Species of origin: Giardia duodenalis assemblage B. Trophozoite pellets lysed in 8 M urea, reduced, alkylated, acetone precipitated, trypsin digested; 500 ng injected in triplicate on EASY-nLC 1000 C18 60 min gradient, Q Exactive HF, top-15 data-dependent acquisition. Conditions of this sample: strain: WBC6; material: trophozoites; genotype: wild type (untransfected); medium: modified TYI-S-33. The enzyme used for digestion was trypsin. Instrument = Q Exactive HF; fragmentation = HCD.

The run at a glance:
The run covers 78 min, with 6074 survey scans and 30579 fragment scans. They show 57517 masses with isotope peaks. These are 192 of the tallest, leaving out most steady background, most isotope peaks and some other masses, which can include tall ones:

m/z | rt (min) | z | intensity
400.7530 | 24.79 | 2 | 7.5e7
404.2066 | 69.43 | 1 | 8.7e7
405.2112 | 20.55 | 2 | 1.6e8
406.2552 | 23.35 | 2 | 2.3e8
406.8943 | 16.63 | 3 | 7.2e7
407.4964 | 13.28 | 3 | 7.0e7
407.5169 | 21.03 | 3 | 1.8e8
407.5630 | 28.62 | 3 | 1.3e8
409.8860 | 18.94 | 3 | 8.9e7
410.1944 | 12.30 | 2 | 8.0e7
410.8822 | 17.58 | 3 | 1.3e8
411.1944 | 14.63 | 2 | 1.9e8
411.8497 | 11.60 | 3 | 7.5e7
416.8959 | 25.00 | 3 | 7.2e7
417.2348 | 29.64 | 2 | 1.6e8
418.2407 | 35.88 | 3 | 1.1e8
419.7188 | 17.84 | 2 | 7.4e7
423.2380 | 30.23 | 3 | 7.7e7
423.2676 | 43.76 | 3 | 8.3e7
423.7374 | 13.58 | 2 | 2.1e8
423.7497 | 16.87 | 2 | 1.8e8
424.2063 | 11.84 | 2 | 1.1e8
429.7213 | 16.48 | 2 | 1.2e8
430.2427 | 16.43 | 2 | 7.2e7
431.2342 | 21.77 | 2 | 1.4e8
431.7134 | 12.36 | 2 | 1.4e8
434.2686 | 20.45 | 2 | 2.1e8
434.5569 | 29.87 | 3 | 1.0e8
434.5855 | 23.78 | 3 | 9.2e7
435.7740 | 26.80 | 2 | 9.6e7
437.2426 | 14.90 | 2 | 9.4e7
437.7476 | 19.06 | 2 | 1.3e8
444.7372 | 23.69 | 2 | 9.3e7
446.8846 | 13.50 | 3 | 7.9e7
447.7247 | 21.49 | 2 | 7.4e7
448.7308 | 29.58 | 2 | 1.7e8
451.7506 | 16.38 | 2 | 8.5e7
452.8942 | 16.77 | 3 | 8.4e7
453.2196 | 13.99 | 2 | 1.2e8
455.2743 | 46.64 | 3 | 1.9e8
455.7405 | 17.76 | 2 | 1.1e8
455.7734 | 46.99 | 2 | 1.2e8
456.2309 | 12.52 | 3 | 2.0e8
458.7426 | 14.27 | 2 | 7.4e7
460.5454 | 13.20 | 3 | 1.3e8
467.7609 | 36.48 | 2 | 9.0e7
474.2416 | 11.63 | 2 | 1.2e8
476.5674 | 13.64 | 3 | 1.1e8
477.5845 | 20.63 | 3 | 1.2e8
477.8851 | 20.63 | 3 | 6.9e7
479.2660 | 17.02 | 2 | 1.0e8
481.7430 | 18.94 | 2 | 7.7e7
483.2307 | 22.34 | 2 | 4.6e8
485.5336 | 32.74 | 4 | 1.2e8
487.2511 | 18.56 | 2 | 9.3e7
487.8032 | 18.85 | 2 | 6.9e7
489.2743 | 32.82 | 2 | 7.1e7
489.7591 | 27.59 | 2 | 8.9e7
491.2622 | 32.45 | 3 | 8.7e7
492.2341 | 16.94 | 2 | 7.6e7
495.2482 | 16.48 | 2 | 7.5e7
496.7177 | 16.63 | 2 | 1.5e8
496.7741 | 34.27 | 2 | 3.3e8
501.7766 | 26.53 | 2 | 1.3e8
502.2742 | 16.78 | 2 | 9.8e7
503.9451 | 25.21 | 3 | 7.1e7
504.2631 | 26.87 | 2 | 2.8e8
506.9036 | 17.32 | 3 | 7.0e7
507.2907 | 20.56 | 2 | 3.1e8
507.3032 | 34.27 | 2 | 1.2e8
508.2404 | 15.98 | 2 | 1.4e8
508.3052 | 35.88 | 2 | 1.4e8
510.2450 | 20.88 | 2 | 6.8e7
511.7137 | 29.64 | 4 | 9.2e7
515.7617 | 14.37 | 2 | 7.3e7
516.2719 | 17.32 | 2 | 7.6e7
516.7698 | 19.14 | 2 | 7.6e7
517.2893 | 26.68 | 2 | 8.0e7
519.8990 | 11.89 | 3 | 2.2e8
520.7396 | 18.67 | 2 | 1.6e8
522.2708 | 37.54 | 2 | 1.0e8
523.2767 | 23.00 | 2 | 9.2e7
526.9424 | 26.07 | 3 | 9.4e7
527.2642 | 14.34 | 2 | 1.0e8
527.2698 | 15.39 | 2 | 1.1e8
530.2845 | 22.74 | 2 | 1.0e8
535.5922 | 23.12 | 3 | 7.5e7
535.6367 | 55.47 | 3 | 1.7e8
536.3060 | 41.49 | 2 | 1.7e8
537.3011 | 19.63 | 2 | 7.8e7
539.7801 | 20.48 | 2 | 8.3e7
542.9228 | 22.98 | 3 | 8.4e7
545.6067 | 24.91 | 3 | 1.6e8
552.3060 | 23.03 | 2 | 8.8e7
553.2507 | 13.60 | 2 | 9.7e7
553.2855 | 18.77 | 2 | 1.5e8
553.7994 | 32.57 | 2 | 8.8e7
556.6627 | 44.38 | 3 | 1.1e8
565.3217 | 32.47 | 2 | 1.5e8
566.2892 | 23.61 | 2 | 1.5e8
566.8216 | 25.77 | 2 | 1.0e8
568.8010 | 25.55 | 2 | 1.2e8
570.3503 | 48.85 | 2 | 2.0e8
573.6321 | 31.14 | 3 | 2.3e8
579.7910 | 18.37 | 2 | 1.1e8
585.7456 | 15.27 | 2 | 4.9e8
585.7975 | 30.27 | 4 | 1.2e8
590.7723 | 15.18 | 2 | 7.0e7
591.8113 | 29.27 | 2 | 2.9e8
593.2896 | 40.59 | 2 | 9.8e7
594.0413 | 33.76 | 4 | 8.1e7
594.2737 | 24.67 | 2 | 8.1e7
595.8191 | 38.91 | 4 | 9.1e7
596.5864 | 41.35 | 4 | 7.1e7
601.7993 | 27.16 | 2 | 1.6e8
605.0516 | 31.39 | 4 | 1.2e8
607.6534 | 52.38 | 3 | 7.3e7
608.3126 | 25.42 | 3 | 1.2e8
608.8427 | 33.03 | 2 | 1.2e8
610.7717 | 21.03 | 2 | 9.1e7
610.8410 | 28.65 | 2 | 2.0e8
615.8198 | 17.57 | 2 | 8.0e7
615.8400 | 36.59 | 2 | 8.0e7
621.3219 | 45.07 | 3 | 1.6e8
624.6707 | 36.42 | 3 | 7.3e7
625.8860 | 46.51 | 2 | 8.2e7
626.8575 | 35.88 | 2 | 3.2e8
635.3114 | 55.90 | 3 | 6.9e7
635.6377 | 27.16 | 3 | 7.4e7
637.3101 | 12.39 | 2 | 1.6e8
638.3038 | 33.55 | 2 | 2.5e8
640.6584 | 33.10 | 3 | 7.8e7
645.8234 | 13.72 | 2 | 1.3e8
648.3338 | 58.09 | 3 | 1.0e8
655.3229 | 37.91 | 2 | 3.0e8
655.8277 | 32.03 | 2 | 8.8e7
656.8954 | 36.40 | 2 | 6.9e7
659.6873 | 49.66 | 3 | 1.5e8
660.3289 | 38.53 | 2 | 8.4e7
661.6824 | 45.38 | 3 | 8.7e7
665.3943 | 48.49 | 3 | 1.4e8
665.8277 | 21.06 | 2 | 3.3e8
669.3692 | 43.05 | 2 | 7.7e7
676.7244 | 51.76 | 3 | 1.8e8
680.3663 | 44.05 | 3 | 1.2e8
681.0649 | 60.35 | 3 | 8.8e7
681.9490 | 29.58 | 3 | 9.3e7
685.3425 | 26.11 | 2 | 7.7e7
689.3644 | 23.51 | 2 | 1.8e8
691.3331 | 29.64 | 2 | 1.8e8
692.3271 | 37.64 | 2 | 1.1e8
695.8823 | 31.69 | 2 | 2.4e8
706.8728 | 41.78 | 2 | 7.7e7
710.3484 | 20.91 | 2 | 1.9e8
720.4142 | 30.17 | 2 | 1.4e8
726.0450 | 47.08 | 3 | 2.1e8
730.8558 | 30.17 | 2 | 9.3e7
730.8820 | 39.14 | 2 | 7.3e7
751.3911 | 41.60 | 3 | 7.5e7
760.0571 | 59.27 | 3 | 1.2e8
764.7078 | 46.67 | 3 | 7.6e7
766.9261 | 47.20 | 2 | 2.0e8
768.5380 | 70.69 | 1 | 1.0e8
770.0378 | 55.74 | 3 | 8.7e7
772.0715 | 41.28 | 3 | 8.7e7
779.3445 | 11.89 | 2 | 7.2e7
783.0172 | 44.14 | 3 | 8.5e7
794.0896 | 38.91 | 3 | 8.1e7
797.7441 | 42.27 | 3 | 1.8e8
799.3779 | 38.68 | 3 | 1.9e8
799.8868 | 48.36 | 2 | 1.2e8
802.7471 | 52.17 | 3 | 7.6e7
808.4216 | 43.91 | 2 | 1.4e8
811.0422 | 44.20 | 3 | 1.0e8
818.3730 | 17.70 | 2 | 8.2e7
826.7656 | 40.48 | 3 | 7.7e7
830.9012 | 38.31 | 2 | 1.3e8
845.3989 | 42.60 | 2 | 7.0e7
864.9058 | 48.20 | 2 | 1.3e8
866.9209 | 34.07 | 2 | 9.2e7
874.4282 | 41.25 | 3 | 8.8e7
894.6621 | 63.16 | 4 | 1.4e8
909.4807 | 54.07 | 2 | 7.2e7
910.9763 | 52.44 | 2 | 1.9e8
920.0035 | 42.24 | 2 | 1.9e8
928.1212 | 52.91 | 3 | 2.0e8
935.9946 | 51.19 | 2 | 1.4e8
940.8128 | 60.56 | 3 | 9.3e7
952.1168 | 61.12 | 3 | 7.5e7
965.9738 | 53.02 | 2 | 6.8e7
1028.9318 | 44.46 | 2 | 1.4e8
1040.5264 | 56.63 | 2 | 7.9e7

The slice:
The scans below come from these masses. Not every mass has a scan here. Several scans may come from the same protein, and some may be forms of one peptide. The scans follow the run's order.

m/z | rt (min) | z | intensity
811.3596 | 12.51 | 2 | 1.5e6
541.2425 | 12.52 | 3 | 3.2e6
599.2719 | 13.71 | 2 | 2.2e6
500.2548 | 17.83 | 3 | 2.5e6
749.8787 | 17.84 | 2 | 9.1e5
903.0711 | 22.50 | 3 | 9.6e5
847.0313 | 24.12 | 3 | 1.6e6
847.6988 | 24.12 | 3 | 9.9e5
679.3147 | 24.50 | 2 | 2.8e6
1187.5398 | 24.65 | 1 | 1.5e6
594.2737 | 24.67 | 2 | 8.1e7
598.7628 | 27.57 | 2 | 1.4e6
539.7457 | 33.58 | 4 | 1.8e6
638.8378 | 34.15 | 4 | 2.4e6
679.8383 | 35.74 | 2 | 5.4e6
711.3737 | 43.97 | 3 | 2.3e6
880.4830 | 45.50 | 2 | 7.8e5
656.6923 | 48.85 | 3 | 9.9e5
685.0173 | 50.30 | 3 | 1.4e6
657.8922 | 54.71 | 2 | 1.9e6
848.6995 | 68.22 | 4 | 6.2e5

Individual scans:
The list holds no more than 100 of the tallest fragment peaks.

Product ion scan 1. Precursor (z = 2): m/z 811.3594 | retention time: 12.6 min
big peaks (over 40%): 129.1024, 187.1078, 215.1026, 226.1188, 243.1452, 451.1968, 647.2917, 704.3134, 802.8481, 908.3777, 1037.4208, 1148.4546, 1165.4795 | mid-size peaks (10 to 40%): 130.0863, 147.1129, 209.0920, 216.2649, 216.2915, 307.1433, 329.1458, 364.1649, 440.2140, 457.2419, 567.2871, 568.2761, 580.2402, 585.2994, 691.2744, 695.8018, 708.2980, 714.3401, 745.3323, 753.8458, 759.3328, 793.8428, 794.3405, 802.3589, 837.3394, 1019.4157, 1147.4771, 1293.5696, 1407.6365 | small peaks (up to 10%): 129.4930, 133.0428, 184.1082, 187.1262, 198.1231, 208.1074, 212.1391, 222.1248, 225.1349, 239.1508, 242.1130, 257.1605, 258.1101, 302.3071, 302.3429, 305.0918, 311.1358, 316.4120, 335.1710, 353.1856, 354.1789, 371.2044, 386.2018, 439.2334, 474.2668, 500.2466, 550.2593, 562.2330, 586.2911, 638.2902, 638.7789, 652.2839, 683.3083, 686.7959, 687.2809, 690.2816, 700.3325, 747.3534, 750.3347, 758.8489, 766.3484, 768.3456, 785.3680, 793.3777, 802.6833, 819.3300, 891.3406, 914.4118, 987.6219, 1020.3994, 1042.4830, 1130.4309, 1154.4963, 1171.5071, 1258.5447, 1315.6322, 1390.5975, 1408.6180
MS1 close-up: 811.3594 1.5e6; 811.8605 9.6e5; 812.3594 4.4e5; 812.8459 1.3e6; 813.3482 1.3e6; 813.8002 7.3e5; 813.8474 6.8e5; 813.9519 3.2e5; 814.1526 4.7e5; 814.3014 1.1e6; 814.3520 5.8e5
Assignment: DVNKQEAEQESGC(cam)K
Estimated probability: 99%
Other possibilities: -
Source protein: SEP domain-containing protein (QR46_1373, A0A132NX44)
Fragment ions: {"147.1129": "y1", "307.1433": "y2", "364.1649": "y3", "451.1968": "y4", "580.2402": "y5", "708.2980": "y6", "837.3394": "y7", "908.3777": "y8", "1037.4208": "y9", "1165.4795": "y10", "1293.5696": "y11", "647.2917": "y11^2", "704.3134": "y12^2", "753.8458": "y13^2", "215.1026": "b2", "329.1458": "b3", "457.2419": "b4", "585.2994": "b5", "714.3401": "b6", "1042.4830": "b9", "1258.5447": "b11", "129.1024": "y1-H2O", "130.0863": "y1-NH3", "562.2330": "y5-H2O", "690.2816": "y6-H2O", "691.2744": "y6-NH3", "819.3300": "y7-H2O", "1019.4157": "y9-H2O", "1020.3994": "y9-NH3", "1147.4771": "y10-H2O", "1148.4546": "y10-NH3", "638.2902": "y11-H2O^2", "638.7789": "y11-NH3^2", "1390.5975": "y12-NH3", "695.8018": "y12-NH3^2", "745.3323": "y13-NH3^2", "311.1358": "b3-H2O", "439.2334": "b4-H2O", "440.2140": "b4-NH3", "567.2871": "b5-H2O", "568.2761": "b5-NH3", "768.3456": "b7-NH3", "1154.4963": "b10-NH3", "187.1078": "a2", "802.3589": "precursor-H2O^2", "802.8481": "precursor-NH3^2", "243.1452": "int(NK)", "257.1605": "int(KQ)", "258.1101": "int(QE)", "305.0918": "int(SGC(cam))", "371.2044": "int(NKQ)", "386.2018": "int(KQE)", "500.2466": "int(NKQE)", "133.0428": "imm C(cam)"}

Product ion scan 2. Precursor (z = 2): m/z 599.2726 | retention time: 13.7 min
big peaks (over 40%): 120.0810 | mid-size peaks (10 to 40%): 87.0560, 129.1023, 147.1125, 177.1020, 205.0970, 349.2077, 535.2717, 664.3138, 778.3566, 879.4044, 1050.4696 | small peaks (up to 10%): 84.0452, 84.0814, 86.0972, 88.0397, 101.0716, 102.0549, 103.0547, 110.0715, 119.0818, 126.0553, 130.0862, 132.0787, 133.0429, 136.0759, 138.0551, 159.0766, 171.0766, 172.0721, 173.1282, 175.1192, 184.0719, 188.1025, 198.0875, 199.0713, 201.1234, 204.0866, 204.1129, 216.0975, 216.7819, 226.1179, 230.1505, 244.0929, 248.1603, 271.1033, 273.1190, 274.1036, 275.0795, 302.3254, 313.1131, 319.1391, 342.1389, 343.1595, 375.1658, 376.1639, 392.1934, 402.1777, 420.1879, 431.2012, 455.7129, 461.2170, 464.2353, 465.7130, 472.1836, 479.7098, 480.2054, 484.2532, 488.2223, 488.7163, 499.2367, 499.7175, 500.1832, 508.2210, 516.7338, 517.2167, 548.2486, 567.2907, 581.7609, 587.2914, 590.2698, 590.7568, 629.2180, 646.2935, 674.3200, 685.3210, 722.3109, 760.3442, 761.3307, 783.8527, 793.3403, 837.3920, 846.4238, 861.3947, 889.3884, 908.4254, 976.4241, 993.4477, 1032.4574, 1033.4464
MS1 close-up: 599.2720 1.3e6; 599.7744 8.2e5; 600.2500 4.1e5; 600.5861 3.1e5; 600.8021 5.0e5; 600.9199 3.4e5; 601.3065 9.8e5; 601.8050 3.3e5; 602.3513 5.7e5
Assignment: FGNTNEADTTK
Estimated probability: 99%
Other possibilities: -
Fragment ions: {"147.1125": "y1", "248.1603": "y2", "349.2077": "y3", "464.2353": "y4", "535.2717": "y5", "664.3138": "y6", "778.3566": "y7", "879.4044": "y8", "993.4477": "y9", "1050.4696": "y10", "205.0970": "b2", "319.1391": "b3", "420.1879": "b4", "129.1023": "y1-H2O", "130.0862": "y1-NH3", "230.1505": "y2-H2O", "760.3442": "y7-H2O", "761.3307": "y7-NH3", "861.3947": "y8-H2O", "431.2012": "y8-H2O^2", "976.4241": "y9-NH3", "488.2223": "y9-H2O^2", "488.7163": "y9-NH3^2", "1032.4574": "y10-H2O", "1033.4464": "y10-NH3", "516.7338": "y10-H2O^2", "402.1777": "b4-H2O", "177.1020": "a2", "392.1934": "a4", "590.2698": "precursor-H2O^2", "590.7568": "precursor-NH3^2", "172.0721": "int(GN)", "188.1025": "int(NT-CO)", "198.0875": "int(NT-H2O)", "216.0975": "int(NT)", "244.0929": "int(NE)", "273.1190": "int(GNT)", "84.0452": "imm E-H2O", "84.0814": "imm K-NH3", "87.0560": "imm N", "88.0397": "imm D", "102.0549": "imm E", "120.0810": "imm F"}

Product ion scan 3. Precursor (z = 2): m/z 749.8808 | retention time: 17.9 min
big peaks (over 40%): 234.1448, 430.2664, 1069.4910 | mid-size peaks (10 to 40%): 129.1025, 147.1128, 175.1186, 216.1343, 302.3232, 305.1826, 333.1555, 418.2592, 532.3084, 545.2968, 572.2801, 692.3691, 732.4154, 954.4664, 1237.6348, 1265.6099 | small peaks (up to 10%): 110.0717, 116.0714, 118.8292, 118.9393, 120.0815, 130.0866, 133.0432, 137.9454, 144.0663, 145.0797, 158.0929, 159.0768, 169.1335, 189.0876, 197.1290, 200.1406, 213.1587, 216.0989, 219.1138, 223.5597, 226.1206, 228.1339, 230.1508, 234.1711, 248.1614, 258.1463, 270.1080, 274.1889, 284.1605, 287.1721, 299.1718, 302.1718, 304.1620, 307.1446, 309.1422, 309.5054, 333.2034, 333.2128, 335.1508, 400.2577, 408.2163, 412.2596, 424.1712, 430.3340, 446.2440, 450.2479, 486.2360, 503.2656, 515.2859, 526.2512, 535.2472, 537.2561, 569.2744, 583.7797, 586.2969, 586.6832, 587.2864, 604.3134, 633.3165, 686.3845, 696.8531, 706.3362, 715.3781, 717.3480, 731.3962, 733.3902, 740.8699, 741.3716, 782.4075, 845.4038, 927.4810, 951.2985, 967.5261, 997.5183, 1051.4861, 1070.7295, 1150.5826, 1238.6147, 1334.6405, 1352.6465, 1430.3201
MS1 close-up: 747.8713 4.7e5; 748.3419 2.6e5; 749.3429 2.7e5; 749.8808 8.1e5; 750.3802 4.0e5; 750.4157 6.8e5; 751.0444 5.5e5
Assignment: DTAQRPIGDDPVSK
Estimated probability: 99%
Other possibilities: -
Fragment ions: {"147.1128": "y1", "234.1448": "y2", "333.2128": "y3", "430.2664": "y4", "545.2968": "y5", "717.3480": "y7", "927.4810": "y9", "692.3691": "y13^2", "572.2801": "b5", "782.4075": "b7", "954.4664": "b9", "1069.4910": "b10", "535.2472": "b10^2", "583.7797": "b11^2", "1265.6099": "b12", "633.3165": "b12^2", "1352.6465": "b13", "129.1025": "y1-H2O", "130.0866": "y1-NH3", "216.1343": "y2-H2O", "412.2596": "y4-H2O", "270.1080": "b3-H2O", "1051.4861": "b10-H2O", "526.2512": "b10-H2O^2", "1334.6405": "b13-H2O", "189.0876": "a2", "740.8699": "precursor-H2O^2", "741.3716": "precursor-NH3^2", "169.1335": "int(PV-CO)", "197.1290": "int(PV)", "284.1605": "int(PVS)"}

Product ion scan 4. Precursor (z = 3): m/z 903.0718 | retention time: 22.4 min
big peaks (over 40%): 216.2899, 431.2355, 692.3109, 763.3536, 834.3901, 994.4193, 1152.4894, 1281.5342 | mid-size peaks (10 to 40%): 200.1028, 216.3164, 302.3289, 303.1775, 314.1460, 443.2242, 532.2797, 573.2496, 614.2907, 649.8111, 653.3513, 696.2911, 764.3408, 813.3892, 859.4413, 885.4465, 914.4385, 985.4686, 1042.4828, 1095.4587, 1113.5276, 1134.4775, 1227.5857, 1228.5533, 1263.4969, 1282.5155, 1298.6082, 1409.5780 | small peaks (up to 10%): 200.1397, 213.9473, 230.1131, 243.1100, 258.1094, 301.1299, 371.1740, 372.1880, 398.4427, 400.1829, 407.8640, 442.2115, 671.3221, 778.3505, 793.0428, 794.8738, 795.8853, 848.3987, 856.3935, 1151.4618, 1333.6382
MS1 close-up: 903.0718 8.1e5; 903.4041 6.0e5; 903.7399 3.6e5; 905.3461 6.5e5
Assignment: AKGDAPLC(cam)TAGANAQEGTC(cam)AAC(cam)TGAQR
Estimated probability: 99%
Other possibilities: -
Fragment ions: {"303.1775": "y2", "431.2355": "y4", "532.2797": "y5", "692.3109": "y6", "763.3536": "y7", "834.3901": "y8", "994.4193": "y9", "1095.4587": "y10", "1152.4894": "y11", "1281.5342": "y12", "1409.5780": "y13", "200.1397": "b2", "372.1880": "b4", "443.2242": "b5", "653.3513": "b7", "813.3892": "b8", "914.4385": "b9", "985.4686": "b10", "1042.4828": "b11", "1113.5276": "b12", "1227.5857": "b13", "614.2907": "b13^2", "1298.6082": "b14", "649.8111": "b14^2", "778.3505": "b16^2", "1134.4775": "y11-H2O", "1263.4969": "y12-H2O", "696.2911": "y13-H2O^2", "848.3987": "b18-H2O^2", "200.1028": "int(AQ)", "230.1131": "int(TAG)", "243.1100": "int(GAN)", "258.1094": "int(QE)", "314.1460": "int(NAQ)", "371.1740": "int(PLC(cam))", "442.2115": "int(APLC(cam))"}

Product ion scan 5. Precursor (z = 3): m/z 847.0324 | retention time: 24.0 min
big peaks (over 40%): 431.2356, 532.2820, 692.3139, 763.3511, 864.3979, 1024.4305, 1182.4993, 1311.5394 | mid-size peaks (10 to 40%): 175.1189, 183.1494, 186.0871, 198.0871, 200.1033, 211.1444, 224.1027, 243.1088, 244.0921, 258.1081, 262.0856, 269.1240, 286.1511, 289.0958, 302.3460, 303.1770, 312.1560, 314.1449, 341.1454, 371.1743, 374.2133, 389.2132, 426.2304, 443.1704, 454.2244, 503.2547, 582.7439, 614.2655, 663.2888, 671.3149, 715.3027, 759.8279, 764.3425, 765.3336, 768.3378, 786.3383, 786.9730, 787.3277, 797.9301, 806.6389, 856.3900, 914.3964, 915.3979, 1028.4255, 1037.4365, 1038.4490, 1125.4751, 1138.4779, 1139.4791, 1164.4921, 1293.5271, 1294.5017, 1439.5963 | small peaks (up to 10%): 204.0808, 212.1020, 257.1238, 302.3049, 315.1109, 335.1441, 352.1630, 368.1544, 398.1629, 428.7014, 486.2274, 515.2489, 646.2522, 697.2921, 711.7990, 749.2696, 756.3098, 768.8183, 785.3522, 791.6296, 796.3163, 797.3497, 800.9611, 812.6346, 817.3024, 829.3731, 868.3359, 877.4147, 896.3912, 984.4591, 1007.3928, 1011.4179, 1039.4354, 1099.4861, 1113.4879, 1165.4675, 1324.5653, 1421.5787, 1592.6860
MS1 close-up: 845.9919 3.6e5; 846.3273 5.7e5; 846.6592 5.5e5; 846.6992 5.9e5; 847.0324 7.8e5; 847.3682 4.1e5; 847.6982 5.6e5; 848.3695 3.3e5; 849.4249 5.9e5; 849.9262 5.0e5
Assignment: GDAPLC(cam)TAGANAQEGTC(cam)TAC(cam)TGAQR at M+1
Estimated probability: 99%
Other possibilities: -
Fragment ions: {"175.1189": "y1", "303.1770": "y2", "374.2133": "y3", "431.2356": "y4", "532.2820": "y5", "692.3139": "y6", "763.3511": "y7", "864.3979": "y8", "1024.4305": "y9", "1125.4751": "y10", "1182.4993": "y11", "1311.5394": "y12", "1439.5963": "y13", "244.0921": "b3", "341.1454": "b4", "454.2244": "b5", "614.2655": "b6", "715.3027": "b7", "786.3383": "b8", "914.3964": "b10", "1099.4861": "b12", "286.1511": "y2-NH3", "1007.3928": "y9-NH3", "1164.4921": "y11-H2O", "1165.4675": "y11-NH3", "582.7439": "y11-H2O^2", "1293.5271": "y12-H2O", "1294.5017": "y12-NH3", "1421.5787": "y13-H2O", "1139.4791": "y22-NH3^2", "697.2921": "b7-H2O", "768.3378": "b8-H2O", "896.3912": "b10-H2O", "1011.4179": "b11-NH3", "183.1494": "int(PL-CO)", "186.0871": "int(AN)", "200.1033": "int(AQ)", "211.1444": "int(PL)", "243.1088": "int(GAN)", "257.1238": "int(ANA)", "258.1081": "int(QE)", "262.0856": "int(C(cam)T)", "314.1449": "int(NAQ)", "371.1743": "int(PLC(cam))", "915.3979": "b10 iso1"}

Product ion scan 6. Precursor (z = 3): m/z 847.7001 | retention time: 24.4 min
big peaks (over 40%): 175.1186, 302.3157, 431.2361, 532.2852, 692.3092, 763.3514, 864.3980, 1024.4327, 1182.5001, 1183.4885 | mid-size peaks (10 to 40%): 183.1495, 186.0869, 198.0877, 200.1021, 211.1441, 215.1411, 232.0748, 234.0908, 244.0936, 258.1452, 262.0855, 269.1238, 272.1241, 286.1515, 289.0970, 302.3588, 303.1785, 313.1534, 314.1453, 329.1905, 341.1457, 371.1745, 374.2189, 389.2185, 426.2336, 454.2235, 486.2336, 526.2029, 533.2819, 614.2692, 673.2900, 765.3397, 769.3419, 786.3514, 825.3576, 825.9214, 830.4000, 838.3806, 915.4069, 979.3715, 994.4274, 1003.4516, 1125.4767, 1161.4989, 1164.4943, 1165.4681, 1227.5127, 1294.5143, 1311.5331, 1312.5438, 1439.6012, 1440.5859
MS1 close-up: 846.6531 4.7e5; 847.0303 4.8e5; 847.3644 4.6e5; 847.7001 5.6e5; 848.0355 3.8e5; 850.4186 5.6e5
Assignment: GDAPLC(cam)TAGANAQEGTC(cam)TAC(cam)TGAQR at M+3
Estimated probability: 98%
Other possibilities: -
Fragment ions: {"175.1186": "y1", "303.1785": "y2", "374.2189": "y3", "431.2361": "y4", "532.2852": "y5", "692.3092": "y6", "763.3514": "y7", "864.3980": "y8", "1024.4327": "y9", "1125.4767": "y10", "1182.5001": "y11", "1311.5331": "y12", "1439.6012": "y13", "244.0936": "b3", "341.1457": "b4", "454.2235": "b5", "614.2692": "b6", "786.3514": "b8", "286.1515": "y2-NH3", "1164.4943": "y11-H2O", "1165.4681": "y11-NH3", "1294.5143": "y12-NH3", "825.3576": "b9-H2O", "313.1534": "a4", "426.2336": "a5", "183.1495": "int(PL-CO)", "186.0869": "int(AN)", "200.1021": "int(AQ)", "211.1441": "int(PL)", "232.0748": "int(AC(cam))", "234.0908": "int(C(cam)T-CO)", "262.0855": "int(C(cam)T)", "314.1453": "int(NAQ)", "371.1745": "int(PLC(cam))", "1312.5438": "y12 iso1"}

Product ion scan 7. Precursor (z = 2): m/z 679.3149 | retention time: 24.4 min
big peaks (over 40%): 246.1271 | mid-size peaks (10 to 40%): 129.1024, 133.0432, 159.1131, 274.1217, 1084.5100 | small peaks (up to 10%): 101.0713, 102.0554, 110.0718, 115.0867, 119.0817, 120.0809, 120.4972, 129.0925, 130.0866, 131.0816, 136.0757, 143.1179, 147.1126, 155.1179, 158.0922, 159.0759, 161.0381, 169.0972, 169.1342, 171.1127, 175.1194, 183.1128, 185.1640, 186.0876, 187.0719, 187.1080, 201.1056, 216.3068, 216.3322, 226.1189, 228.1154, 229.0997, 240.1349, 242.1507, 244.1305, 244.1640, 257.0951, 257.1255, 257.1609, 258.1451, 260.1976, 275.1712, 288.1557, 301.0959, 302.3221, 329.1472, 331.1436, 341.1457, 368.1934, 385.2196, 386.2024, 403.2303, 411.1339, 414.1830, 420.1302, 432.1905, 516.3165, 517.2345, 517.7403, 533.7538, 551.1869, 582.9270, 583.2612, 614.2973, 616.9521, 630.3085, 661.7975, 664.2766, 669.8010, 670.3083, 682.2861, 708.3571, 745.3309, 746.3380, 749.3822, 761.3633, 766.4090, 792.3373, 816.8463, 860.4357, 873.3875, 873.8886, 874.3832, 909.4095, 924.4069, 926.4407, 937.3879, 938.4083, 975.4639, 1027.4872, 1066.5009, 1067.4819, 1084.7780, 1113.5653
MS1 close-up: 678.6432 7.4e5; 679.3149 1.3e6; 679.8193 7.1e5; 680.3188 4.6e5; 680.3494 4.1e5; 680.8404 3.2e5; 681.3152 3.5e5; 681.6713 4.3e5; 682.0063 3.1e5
Assignment: C(cam)IGTC(cam)SYLQQK
Estimated probability: 99%
Other possibilities: -
Fragment ions: {"147.1126": "y1", "275.1712": "y2", "403.2303": "y3", "516.3165": "y4", "766.4090": "y6", "926.4407": "y7", "1027.4872": "y8", "1084.5100": "y9", "274.1217": "b2", "331.1436": "b3", "432.1905": "b4", "129.1024": "y1-H2O", "130.0866": "y1-NH3", "257.1609": "y2-H2O", "258.1451": "y2-NH3", "385.2196": "y3-H2O", "386.2024": "y3-NH3", "749.3822": "y6-NH3", "909.4095": "y7-NH3", "1066.5009": "y9-H2O", "1067.4819": "y9-NH3", "533.7538": "y9-H2O^2", "414.1830": "b4-H2O", "937.3879": "b8-H2O", "133.0432": "a1", "246.1271": "a2", "670.3083": "precursor-H2O^2", "131.0816": "int(GT-CO)", "143.1179": "int(IG-CO)", "159.0759": "int(GT)", "171.1127": "int(IG)", "242.1507": "int(LQ)", "257.1255": "int(QQ)", "411.1339": "int(C(cam)SY)", "101.0713": "imm Q", "136.0757": "imm Y"}

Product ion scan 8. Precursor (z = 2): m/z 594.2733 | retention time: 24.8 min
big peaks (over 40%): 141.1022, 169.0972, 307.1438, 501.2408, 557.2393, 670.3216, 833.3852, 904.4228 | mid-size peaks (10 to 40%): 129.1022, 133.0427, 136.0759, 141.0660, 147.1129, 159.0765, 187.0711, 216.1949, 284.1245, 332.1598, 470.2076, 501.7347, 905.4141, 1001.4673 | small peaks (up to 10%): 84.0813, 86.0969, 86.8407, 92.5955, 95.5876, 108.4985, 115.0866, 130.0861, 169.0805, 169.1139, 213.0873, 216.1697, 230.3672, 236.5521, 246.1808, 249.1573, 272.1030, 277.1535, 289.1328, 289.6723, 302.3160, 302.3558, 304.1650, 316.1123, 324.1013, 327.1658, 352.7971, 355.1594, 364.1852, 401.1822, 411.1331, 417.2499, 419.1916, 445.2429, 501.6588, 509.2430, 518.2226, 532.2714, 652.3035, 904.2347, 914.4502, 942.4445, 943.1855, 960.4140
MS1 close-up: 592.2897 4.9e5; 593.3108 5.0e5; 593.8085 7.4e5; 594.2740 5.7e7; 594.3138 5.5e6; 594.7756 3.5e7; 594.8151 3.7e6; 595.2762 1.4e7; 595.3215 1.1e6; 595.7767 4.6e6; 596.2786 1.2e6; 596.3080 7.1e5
Assignment: ADPAYISYC(cam)K
Estimated probability: 99%
Other possibilities: -
Fragment ions: {"147.1129": "y1", "307.1438": "y2", "470.2076": "y3", "557.2393": "y4", "670.3216": "y5", "833.3852": "y6", "904.4228": "y7", "1001.4673": "y8", "501.2408": "y8^2", "187.0711": "b2", "284.1245": "b3", "355.1594": "b4", "518.2226": "b5", "129.1022": "y1-H2O", "130.0861": "y1-NH3", "289.1328": "y2-H2O", "652.3035": "y5-H2O", "159.0765": "a2", "327.1658": "a4", "141.1022": "int(PA-CO)", "169.0972": "int(PA)", "213.0873": "int(DP)", "249.1573": "int(YI-CO)", "277.1535": "int(YI)", "324.1013": "int(YC(cam))", "332.1598": "int(PAY)", "364.1852": "int(YIS)", "411.1331": "int(SYC(cam))", "445.2429": "int(PAYI)", "84.0813": "imm K-NH3", "86.0969": "imm L/I", "133.0427": "imm C(cam)", "136.0759": "imm Y"}

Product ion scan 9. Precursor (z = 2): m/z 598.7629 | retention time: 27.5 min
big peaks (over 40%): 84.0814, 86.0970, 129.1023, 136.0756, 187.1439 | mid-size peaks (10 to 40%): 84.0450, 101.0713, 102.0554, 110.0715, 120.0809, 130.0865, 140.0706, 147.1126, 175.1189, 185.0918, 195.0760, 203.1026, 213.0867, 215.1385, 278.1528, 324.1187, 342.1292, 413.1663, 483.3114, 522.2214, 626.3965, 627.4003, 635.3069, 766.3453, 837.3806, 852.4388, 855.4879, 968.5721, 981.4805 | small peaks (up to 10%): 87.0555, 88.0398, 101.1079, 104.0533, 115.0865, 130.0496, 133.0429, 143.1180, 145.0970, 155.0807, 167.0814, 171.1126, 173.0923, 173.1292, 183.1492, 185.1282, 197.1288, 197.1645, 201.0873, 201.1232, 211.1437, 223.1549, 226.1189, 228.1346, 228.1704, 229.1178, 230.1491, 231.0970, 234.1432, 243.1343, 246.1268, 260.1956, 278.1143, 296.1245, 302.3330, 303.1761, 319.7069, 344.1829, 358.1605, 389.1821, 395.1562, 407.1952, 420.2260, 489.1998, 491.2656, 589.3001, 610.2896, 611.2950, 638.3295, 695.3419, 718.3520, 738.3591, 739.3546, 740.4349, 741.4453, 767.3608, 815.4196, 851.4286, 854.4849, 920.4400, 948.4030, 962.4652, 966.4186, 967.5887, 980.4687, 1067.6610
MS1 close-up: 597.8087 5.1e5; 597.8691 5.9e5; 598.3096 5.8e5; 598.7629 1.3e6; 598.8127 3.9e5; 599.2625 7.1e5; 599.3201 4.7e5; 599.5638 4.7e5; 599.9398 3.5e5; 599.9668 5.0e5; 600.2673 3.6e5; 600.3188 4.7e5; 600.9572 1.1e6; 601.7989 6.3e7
Assignment: ETEAMLDEMK
Estimated probability: 99%
Other possibilities: -
Source protein: SEP domain-containing protein (QR46_1373, A0A132NX44)
Fragment ions: {"147.1126": "y1", "278.1528": "y2", "407.1952": "y3", "522.2214": "y4", "635.3069": "y5", "766.3453": "y6", "837.3806": "y7", "966.4186": "y8", "231.0970": "b2", "129.1023": "y1-H2O", "130.0865": "y1-NH3", "389.1821": "y3-H2O", "213.0867": "b2-H2O", "342.1292": "b3-H2O", "413.1663": "b4-H2O", "102.0554": "a1", "203.1026": "a2", "358.1605": "int(LDE)", "489.1998": "int(MLDE)", "84.0450": "imm E-H2O", "84.0814": "imm K-NH3", "86.0970": "imm L/I", "88.0398": "imm D", "101.1079": "imm K", "104.0533": "imm M"}

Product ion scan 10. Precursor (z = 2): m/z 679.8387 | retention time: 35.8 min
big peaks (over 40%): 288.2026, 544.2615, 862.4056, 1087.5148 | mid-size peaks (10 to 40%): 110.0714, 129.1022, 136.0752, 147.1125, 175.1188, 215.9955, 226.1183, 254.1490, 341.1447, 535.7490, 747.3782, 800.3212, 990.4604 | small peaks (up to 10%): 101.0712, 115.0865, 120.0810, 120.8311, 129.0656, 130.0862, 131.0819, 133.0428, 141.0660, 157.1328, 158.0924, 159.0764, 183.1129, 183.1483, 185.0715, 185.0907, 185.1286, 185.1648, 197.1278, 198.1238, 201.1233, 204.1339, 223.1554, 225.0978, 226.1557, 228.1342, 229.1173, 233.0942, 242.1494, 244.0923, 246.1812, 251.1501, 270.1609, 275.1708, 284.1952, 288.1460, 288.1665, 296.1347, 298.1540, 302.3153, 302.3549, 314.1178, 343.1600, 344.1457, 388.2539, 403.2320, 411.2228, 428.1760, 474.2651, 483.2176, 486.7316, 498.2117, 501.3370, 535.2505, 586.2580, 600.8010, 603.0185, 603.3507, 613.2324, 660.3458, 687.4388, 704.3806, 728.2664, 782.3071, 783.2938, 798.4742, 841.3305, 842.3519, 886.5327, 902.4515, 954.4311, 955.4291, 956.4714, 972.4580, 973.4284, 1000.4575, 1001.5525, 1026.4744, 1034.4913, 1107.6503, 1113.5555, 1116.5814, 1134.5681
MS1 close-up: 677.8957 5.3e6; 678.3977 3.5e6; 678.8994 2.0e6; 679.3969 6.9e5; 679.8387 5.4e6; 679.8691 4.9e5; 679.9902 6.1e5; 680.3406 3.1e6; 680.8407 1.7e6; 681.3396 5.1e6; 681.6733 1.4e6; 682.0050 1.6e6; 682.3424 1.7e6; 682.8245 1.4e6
Assignment: GTIPQDSWADIR
Estimated probability: 99%
Other possibilities: -
Fragment ions: {"175.1188": "y1", "288.2026": "y2", "403.2320": "y3", "474.2651": "y4", "660.3458": "y5", "747.3782": "y6", "862.4056": "y7", "990.4604": "y8", "1087.5148": "y9", "544.2615": "y9^2", "600.8010": "y10^2", "159.0764": "b2", "158.0924": "y1-NH3", "972.4580": "y8-H2O", "973.4284": "y8-NH3", "486.7316": "y8-H2O^2", "535.2505": "y9-H2O^2", "535.7490": "y9-NH3^2", "141.0660": "b2-H2O", "254.1490": "b3-H2O", "131.0819": "a2", "198.1238": "int(PQ-CO)", "201.1233": "int(DI-CO)", "226.1183": "int(PQ)", "229.1173": "int(DI)", "244.0923": "int(QD)", "341.1447": "int(PQD)", "428.1760": "int(PQDS)", "101.0712": "imm Q"}

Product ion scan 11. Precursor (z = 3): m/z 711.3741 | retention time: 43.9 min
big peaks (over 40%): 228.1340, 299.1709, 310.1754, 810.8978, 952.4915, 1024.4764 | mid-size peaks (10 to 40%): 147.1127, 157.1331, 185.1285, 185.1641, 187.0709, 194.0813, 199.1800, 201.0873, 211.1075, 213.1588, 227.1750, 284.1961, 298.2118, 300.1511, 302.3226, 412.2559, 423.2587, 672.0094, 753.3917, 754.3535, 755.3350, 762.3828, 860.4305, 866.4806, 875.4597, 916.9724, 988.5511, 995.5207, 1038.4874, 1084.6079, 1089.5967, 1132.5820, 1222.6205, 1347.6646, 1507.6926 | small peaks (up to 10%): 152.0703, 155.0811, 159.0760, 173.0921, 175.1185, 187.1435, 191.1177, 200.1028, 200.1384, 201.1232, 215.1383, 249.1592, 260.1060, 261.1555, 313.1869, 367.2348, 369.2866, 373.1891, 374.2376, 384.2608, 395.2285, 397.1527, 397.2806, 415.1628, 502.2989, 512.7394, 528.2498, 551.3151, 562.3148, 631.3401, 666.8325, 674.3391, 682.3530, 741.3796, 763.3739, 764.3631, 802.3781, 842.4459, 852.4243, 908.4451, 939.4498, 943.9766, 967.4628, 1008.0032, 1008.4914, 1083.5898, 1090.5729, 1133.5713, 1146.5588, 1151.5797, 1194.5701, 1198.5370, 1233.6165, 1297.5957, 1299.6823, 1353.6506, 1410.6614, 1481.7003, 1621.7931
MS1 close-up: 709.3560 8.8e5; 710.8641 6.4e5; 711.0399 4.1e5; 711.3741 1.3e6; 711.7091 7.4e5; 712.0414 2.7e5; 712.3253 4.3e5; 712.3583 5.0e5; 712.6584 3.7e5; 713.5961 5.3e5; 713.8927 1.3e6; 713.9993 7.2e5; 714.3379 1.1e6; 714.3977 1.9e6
Assignment: VQALVLC(cam)NTHELAMQIYK at M+1
Estimated probability: 99%
Other possibilities: -
Fragment ions: {"147.1127": "y1", "310.1754": "y2", "423.2587": "y3", "551.3151": "y4", "682.3530": "y5", "753.3917": "y6", "866.4806": "y7", "995.5207": "y8", "1132.5820": "y9", "1233.6165": "y10", "1347.6646": "y11", "674.3391": "y11^2", "1507.6926": "y12", "754.3535": "y12^2", "810.8978": "y13^2", "860.4305": "y14^2", "916.9724": "y15^2", "952.4915": "y16^2", "228.1340": "b2", "299.1709": "b3", "412.2559": "b4", "802.3781": "y13-NH3^2", "943.9766": "y16-NH3^2", "1008.0032": "y17-NH3^2", "211.1075": "b2-NH3", "395.2285": "b4-NH3", "200.1384": "a2", "384.2608": "a4", "157.1331": "int(AL-CO)", "185.1285": "int(AL)", "185.1641": "int(LV-CO)", "200.1028": "int(QA)", "213.1588": "int(LV)", "260.1060": "int(MQ)", "284.1961": "int(ALV)", "313.1869": "int(QAL)", "373.1891": "int(VLC(cam))", "397.2806": "int(ALVL)"}

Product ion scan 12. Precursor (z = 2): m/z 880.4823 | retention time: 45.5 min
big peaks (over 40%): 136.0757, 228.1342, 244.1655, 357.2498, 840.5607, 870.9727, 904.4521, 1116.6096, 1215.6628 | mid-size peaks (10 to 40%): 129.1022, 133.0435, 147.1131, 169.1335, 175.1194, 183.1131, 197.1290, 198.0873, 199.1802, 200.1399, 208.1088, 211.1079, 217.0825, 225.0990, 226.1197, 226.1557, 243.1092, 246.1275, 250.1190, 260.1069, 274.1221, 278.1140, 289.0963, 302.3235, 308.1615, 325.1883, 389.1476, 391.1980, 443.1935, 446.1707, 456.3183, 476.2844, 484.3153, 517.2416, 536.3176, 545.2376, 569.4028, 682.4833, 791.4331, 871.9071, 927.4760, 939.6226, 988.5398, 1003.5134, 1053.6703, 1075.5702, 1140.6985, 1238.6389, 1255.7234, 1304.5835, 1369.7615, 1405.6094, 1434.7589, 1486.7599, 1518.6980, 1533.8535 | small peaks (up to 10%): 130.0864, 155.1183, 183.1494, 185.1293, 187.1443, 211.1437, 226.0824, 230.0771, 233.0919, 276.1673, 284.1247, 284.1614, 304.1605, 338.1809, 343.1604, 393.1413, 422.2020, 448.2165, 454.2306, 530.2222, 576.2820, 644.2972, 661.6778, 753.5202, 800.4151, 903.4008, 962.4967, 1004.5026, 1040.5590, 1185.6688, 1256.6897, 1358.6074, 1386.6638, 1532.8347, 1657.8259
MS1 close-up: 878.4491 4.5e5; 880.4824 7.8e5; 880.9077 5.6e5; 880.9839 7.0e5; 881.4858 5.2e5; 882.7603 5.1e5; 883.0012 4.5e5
Assignment: LNYNDSNVSAIIVLPK
Estimated probability: 99%
Other possibilities: -
Fragment ions: {"147.1131": "y1", "244.1655": "y2", "357.2498": "y3", "456.3183": "y4", "569.4028": "y5", "682.4833": "y6", "753.5202": "y7", "840.5607": "y8", "939.6226": "y9", "1053.6703": "y10", "1140.6985": "y11", "1255.7234": "y12", "1369.7615": "y13", "1532.8347": "y14", "228.1342": "b2", "391.1980": "b3", "129.1022": "y1-H2O", "130.0864": "y1-NH3", "226.1557": "y2-H2O", "211.1079": "b2-NH3", "200.1399": "a2", "393.1413": "int(YND)", "136.0757": "imm Y"}
Further peaks fit a co-eluting peptide: C(cam)LDGVVLVSQLQSADR (2+, m/z 880.45): y1 175.1194, b2 274.1221, b3 389.1476, b4 446.1707, y4 448.2165, b5 545.2376, y8 904.4521, y9 1003.5134, y11 1215.6628

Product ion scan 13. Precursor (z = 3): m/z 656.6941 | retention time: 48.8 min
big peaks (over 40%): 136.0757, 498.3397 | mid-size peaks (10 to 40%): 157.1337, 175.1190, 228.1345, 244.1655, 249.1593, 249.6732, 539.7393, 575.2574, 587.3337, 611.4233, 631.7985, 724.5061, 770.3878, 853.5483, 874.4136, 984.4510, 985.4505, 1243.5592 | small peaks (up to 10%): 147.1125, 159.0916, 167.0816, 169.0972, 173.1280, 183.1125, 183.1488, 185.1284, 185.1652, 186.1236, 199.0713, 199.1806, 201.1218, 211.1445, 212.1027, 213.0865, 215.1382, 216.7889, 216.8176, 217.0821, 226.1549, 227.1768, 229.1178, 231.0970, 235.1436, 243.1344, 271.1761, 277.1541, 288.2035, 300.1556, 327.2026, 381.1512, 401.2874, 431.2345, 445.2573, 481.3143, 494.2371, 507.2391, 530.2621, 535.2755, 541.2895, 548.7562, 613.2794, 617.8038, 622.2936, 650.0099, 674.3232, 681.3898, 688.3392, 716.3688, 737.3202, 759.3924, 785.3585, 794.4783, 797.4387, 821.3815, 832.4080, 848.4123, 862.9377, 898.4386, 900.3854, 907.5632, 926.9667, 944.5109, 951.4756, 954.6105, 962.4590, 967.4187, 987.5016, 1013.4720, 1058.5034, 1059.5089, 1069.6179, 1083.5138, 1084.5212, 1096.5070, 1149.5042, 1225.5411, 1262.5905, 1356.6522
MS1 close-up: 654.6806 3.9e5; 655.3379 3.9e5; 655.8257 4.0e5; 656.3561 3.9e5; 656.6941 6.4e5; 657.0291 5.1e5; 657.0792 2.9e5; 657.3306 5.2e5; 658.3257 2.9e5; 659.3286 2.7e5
Assignment: IYAGHDLQDTELLPLLR at M+1
Estimated probability: 99%
Other possibilities: -
Fragment ions: {"175.1190": "y1", "288.2035": "y2", "401.2874": "y3", "498.3397": "y4", "249.6732": "y4^2", "611.4233": "y5", "724.5061": "y6", "853.5483": "y7", "954.6105": "y8", "1069.6179": "y9", "277.1541": "b2", "770.3878": "b7", "898.4386": "b8", "1013.4720": "b9", "507.2391": "b9^2", "1243.5592": "b11", "622.2936": "b11^2", "1356.6522": "b12", "271.1761": "y2-NH3", "481.3143": "y4-NH3", "1096.5070": "b10-H2O", "548.7562": "b10-H2O^2", "1225.5411": "b11-H2O", "613.2794": "b11-H2O^2", "249.1593": "a2", "183.1488": "int(LP-CO)", "199.0713": "int(DT-H2O)", "199.1806": "int(LL-CO)", "201.1218": "int(DL-CO)", "211.1445": "int(LP)", "213.0865": "int(TE-H2O)", "215.1382": "int(EL-CO)", "217.0821": "int(DT)", "227.1768": "int(LL)", "229.1178": "int(DL)", "231.0970": "int(TE)", "243.1344": "int(EL)", "381.1512": "int(AGHD)", "494.2371": "int(HDLQ)", "136.0757": "imm Y"}

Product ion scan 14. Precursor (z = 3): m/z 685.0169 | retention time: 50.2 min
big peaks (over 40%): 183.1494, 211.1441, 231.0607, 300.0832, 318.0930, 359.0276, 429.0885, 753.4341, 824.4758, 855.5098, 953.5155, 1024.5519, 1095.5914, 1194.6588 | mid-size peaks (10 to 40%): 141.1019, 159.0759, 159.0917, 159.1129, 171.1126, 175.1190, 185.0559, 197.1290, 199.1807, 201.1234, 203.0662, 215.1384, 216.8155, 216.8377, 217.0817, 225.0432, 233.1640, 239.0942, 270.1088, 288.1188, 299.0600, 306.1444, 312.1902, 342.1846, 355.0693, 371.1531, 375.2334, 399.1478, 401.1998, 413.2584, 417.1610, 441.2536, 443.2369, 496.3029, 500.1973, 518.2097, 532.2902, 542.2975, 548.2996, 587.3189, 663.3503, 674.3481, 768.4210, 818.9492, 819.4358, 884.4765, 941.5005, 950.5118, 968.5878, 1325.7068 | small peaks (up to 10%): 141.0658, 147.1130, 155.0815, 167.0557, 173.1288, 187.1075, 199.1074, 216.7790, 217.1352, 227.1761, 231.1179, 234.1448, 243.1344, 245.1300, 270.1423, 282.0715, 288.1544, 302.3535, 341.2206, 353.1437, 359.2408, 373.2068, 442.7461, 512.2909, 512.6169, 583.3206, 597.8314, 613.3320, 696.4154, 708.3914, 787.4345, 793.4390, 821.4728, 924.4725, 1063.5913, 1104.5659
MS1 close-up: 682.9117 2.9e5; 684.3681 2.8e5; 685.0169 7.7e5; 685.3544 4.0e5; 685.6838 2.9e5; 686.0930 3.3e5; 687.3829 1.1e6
Assignment: DDSVTPLMVAAEAGSIHALR
Estimated probability: 99%
Other possibilities: -
Fragment ions: {"175.1190": "y1", "359.2408": "y3", "496.3029": "y4", "696.4154": "y6", "753.4341": "y7", "824.4758": "y8", "953.5155": "y9", "1024.5519": "y10", "1095.5914": "y11", "548.2996": "y11^2", "1194.6588": "y12", "597.8314": "y12^2", "1325.7068": "y13", "663.3503": "y13^2", "768.4210": "y15^2", "818.9492": "y16^2", "231.0607": "b2", "318.0930": "b3", "417.1610": "b4", "518.2097": "b5", "300.0832": "b3-H2O", "399.1478": "b4-H2O", "500.1973": "b5-H2O", "203.0662": "a2", "270.1423": "int(SVT-H2O)", "288.1544": "int(SVT)", "312.1902": "int(TPL)", "342.1846": "int(PLM)", "441.2536": "int(PLMV)", "512.2909": "int(PLMVA)"}
Further peaks fit a co-eluting peptide: ASEILPLLPYPR (2+, m/z 684.90): b2 159.0759, b3 288.1188, b4 401.1998, y4 532.2902, y7 855.5098, y8 968.5878

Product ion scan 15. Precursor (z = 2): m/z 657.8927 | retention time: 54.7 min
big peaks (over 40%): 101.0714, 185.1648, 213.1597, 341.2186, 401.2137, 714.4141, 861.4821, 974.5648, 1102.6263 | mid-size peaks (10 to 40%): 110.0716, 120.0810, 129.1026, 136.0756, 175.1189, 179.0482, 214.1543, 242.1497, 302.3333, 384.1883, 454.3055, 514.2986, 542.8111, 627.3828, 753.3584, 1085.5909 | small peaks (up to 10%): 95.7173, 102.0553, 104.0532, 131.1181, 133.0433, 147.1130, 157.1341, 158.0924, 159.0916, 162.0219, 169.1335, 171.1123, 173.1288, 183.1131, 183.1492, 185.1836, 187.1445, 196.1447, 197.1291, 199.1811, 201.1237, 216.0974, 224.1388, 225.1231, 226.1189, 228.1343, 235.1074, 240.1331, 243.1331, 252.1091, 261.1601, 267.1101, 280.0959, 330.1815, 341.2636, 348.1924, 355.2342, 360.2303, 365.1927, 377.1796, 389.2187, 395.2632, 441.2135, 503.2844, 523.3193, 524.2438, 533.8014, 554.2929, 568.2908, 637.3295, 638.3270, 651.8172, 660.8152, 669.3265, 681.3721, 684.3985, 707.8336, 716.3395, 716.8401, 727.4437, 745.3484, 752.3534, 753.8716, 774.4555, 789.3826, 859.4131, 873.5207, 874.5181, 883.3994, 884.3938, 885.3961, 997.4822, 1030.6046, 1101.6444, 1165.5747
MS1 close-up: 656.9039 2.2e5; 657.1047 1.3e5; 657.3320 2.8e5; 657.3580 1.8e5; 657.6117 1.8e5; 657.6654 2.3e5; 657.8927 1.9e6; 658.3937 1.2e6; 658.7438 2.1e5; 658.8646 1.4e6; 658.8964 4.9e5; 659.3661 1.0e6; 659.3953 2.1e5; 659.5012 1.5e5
Assignment: VIQLFSLLPER
Estimated probability: 99%
Other possibilities: -
Fragment ions: {"175.1189": "y1", "401.2137": "y3", "514.2986": "y4", "627.3828": "y5", "714.4141": "y6", "861.4821": "y7", "974.5648": "y8", "1102.6263": "y9", "213.1597": "b2", "341.2186": "b3", "454.3055": "b4", "158.0924": "y1-NH3", "384.1883": "y3-NH3", "1085.5909": "y9-NH3", "542.8111": "y9-H2O^2", "185.1648": "a2", "173.1288": "int(SL-CO)", "183.1131": "int(SL-H2O)", "201.1237": "int(SL)", "214.1543": "int(IQ-CO)", "235.1074": "int(FS)", "242.1497": "int(IQ)", "261.1601": "int(LF)", "330.1815": "int(LFS-H2O)", "348.1924": "int(LFS)", "355.2342": "int(IQL)", "389.2187": "int(QLF)", "101.0714": "imm Q", "102.0553": "imm E", "120.0810": "imm F"}
Further peaks fit a co-eluting peptide: ALKGGSEESLLMDLFSDR (3+, m/z 656.66): y3 377.1796, y4 524.2438, y5 637.3295, y6 752.3534, b9 859.4131, y7 883.3994

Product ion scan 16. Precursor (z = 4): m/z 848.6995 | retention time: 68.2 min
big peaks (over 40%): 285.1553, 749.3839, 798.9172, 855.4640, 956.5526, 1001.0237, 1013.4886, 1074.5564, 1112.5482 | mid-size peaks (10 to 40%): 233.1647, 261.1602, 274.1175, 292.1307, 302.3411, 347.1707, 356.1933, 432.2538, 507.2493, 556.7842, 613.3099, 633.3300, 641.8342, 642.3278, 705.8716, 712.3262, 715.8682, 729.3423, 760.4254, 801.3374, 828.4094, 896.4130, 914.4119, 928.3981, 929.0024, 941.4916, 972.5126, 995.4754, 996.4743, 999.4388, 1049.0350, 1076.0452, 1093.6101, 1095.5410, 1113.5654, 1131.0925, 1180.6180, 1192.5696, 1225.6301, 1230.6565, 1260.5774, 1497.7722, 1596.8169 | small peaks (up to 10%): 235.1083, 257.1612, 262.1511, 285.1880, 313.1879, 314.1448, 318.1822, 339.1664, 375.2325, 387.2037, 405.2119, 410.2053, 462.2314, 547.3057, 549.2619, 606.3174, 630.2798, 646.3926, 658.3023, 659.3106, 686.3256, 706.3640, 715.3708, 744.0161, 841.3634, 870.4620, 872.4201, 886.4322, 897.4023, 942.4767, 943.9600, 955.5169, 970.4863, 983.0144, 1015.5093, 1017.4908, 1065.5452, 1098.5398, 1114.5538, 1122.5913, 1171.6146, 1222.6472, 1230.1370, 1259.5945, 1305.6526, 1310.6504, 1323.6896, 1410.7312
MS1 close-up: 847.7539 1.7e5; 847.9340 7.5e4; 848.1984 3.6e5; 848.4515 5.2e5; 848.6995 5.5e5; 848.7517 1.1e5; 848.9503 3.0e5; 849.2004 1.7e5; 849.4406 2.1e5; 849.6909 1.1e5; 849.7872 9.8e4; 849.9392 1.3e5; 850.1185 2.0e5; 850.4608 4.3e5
Assignment: LSTYVRFNTSGGILC(cam)VLKGNVVSLYDTWTK
Estimated probability: 45%
Other possibilities: -
Source protein: Trichohyalin/putative WD40 domain protein (QR46_0501, A0A132NZL3), if the peptide is right
Fragment ions: {"1013.4886": "y8", "507.2493": "y8^2", "1112.5482": "y9", "556.7842": "y9^2", "606.3174": "y10^2", "642.3278": "b12^2", "941.4916": "b17^2", "995.4754": "y8-H2O", "996.4743": "y8-NH3", "1095.5410": "y9-NH3", "1065.5452": "b9-NH3"}

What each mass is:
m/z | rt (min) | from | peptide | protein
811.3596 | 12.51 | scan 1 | DVNKQEAEQESGC(cam)K | SEP domain-containing protein (A0A132NX44)
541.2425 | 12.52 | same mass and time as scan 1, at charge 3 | DVNKQEAEQESGC(cam)K | SEP domain-containing protein (A0A132NX44)
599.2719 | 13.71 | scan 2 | FGNTNEADTTK | -
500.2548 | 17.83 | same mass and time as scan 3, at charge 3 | DTAQRPIGDDPVSK | -
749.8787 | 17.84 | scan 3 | DTAQRPIGDDPVSK | -
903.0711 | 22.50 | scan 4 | AKGDAPLC(cam)TAGANAQEGTC(cam)AAC(cam)TGAQR | -
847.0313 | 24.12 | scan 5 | GDAPLC(cam)TAGANAQEGTC(cam)TAC(cam)TGAQR at M+1 | -
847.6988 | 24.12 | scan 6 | GDAPLC(cam)TAGANAQEGTC(cam)TAC(cam)TGAQR at M+3 | -
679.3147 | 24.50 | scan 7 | C(cam)IGTC(cam)SYLQQK | -
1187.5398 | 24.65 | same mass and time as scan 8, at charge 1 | ADPAYISYC(cam)K | -
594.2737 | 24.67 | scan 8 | ADPAYISYC(cam)K | -
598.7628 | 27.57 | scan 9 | ETEAMLDEMK | SEP domain-containing protein (A0A132NX44)
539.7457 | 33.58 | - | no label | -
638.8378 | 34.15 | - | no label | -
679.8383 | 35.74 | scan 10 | GTIPQDSWADIR | -
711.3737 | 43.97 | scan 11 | VQALVLC(cam)NTHELAMQIYK at M+1 | -
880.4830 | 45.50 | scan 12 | LNYNDSNVSAIIVLPK | -
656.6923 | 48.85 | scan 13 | IYAGHDLQDTELLPLLR at M+1 | -
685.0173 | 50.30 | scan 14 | DDSVTPLMVAAEAGSIHALR | -
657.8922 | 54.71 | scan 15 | VIQLFSLLPER | -
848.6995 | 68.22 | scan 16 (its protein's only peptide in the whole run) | LSTYVRFNTSGGILC(cam)VLKGNVVSLYDTWTK (only a guess) | Trichohyalin/putative WD40 domain protein (A0A132NZL3), if the peptide is right (rests on one peptide)

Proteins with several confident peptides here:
- Scans 1 and 9: 2 peptides of SEP domain-containing protein (QR46_1373, A0A132NX44). These scans cover residues 185-198 and 223-232 of its 408 residues.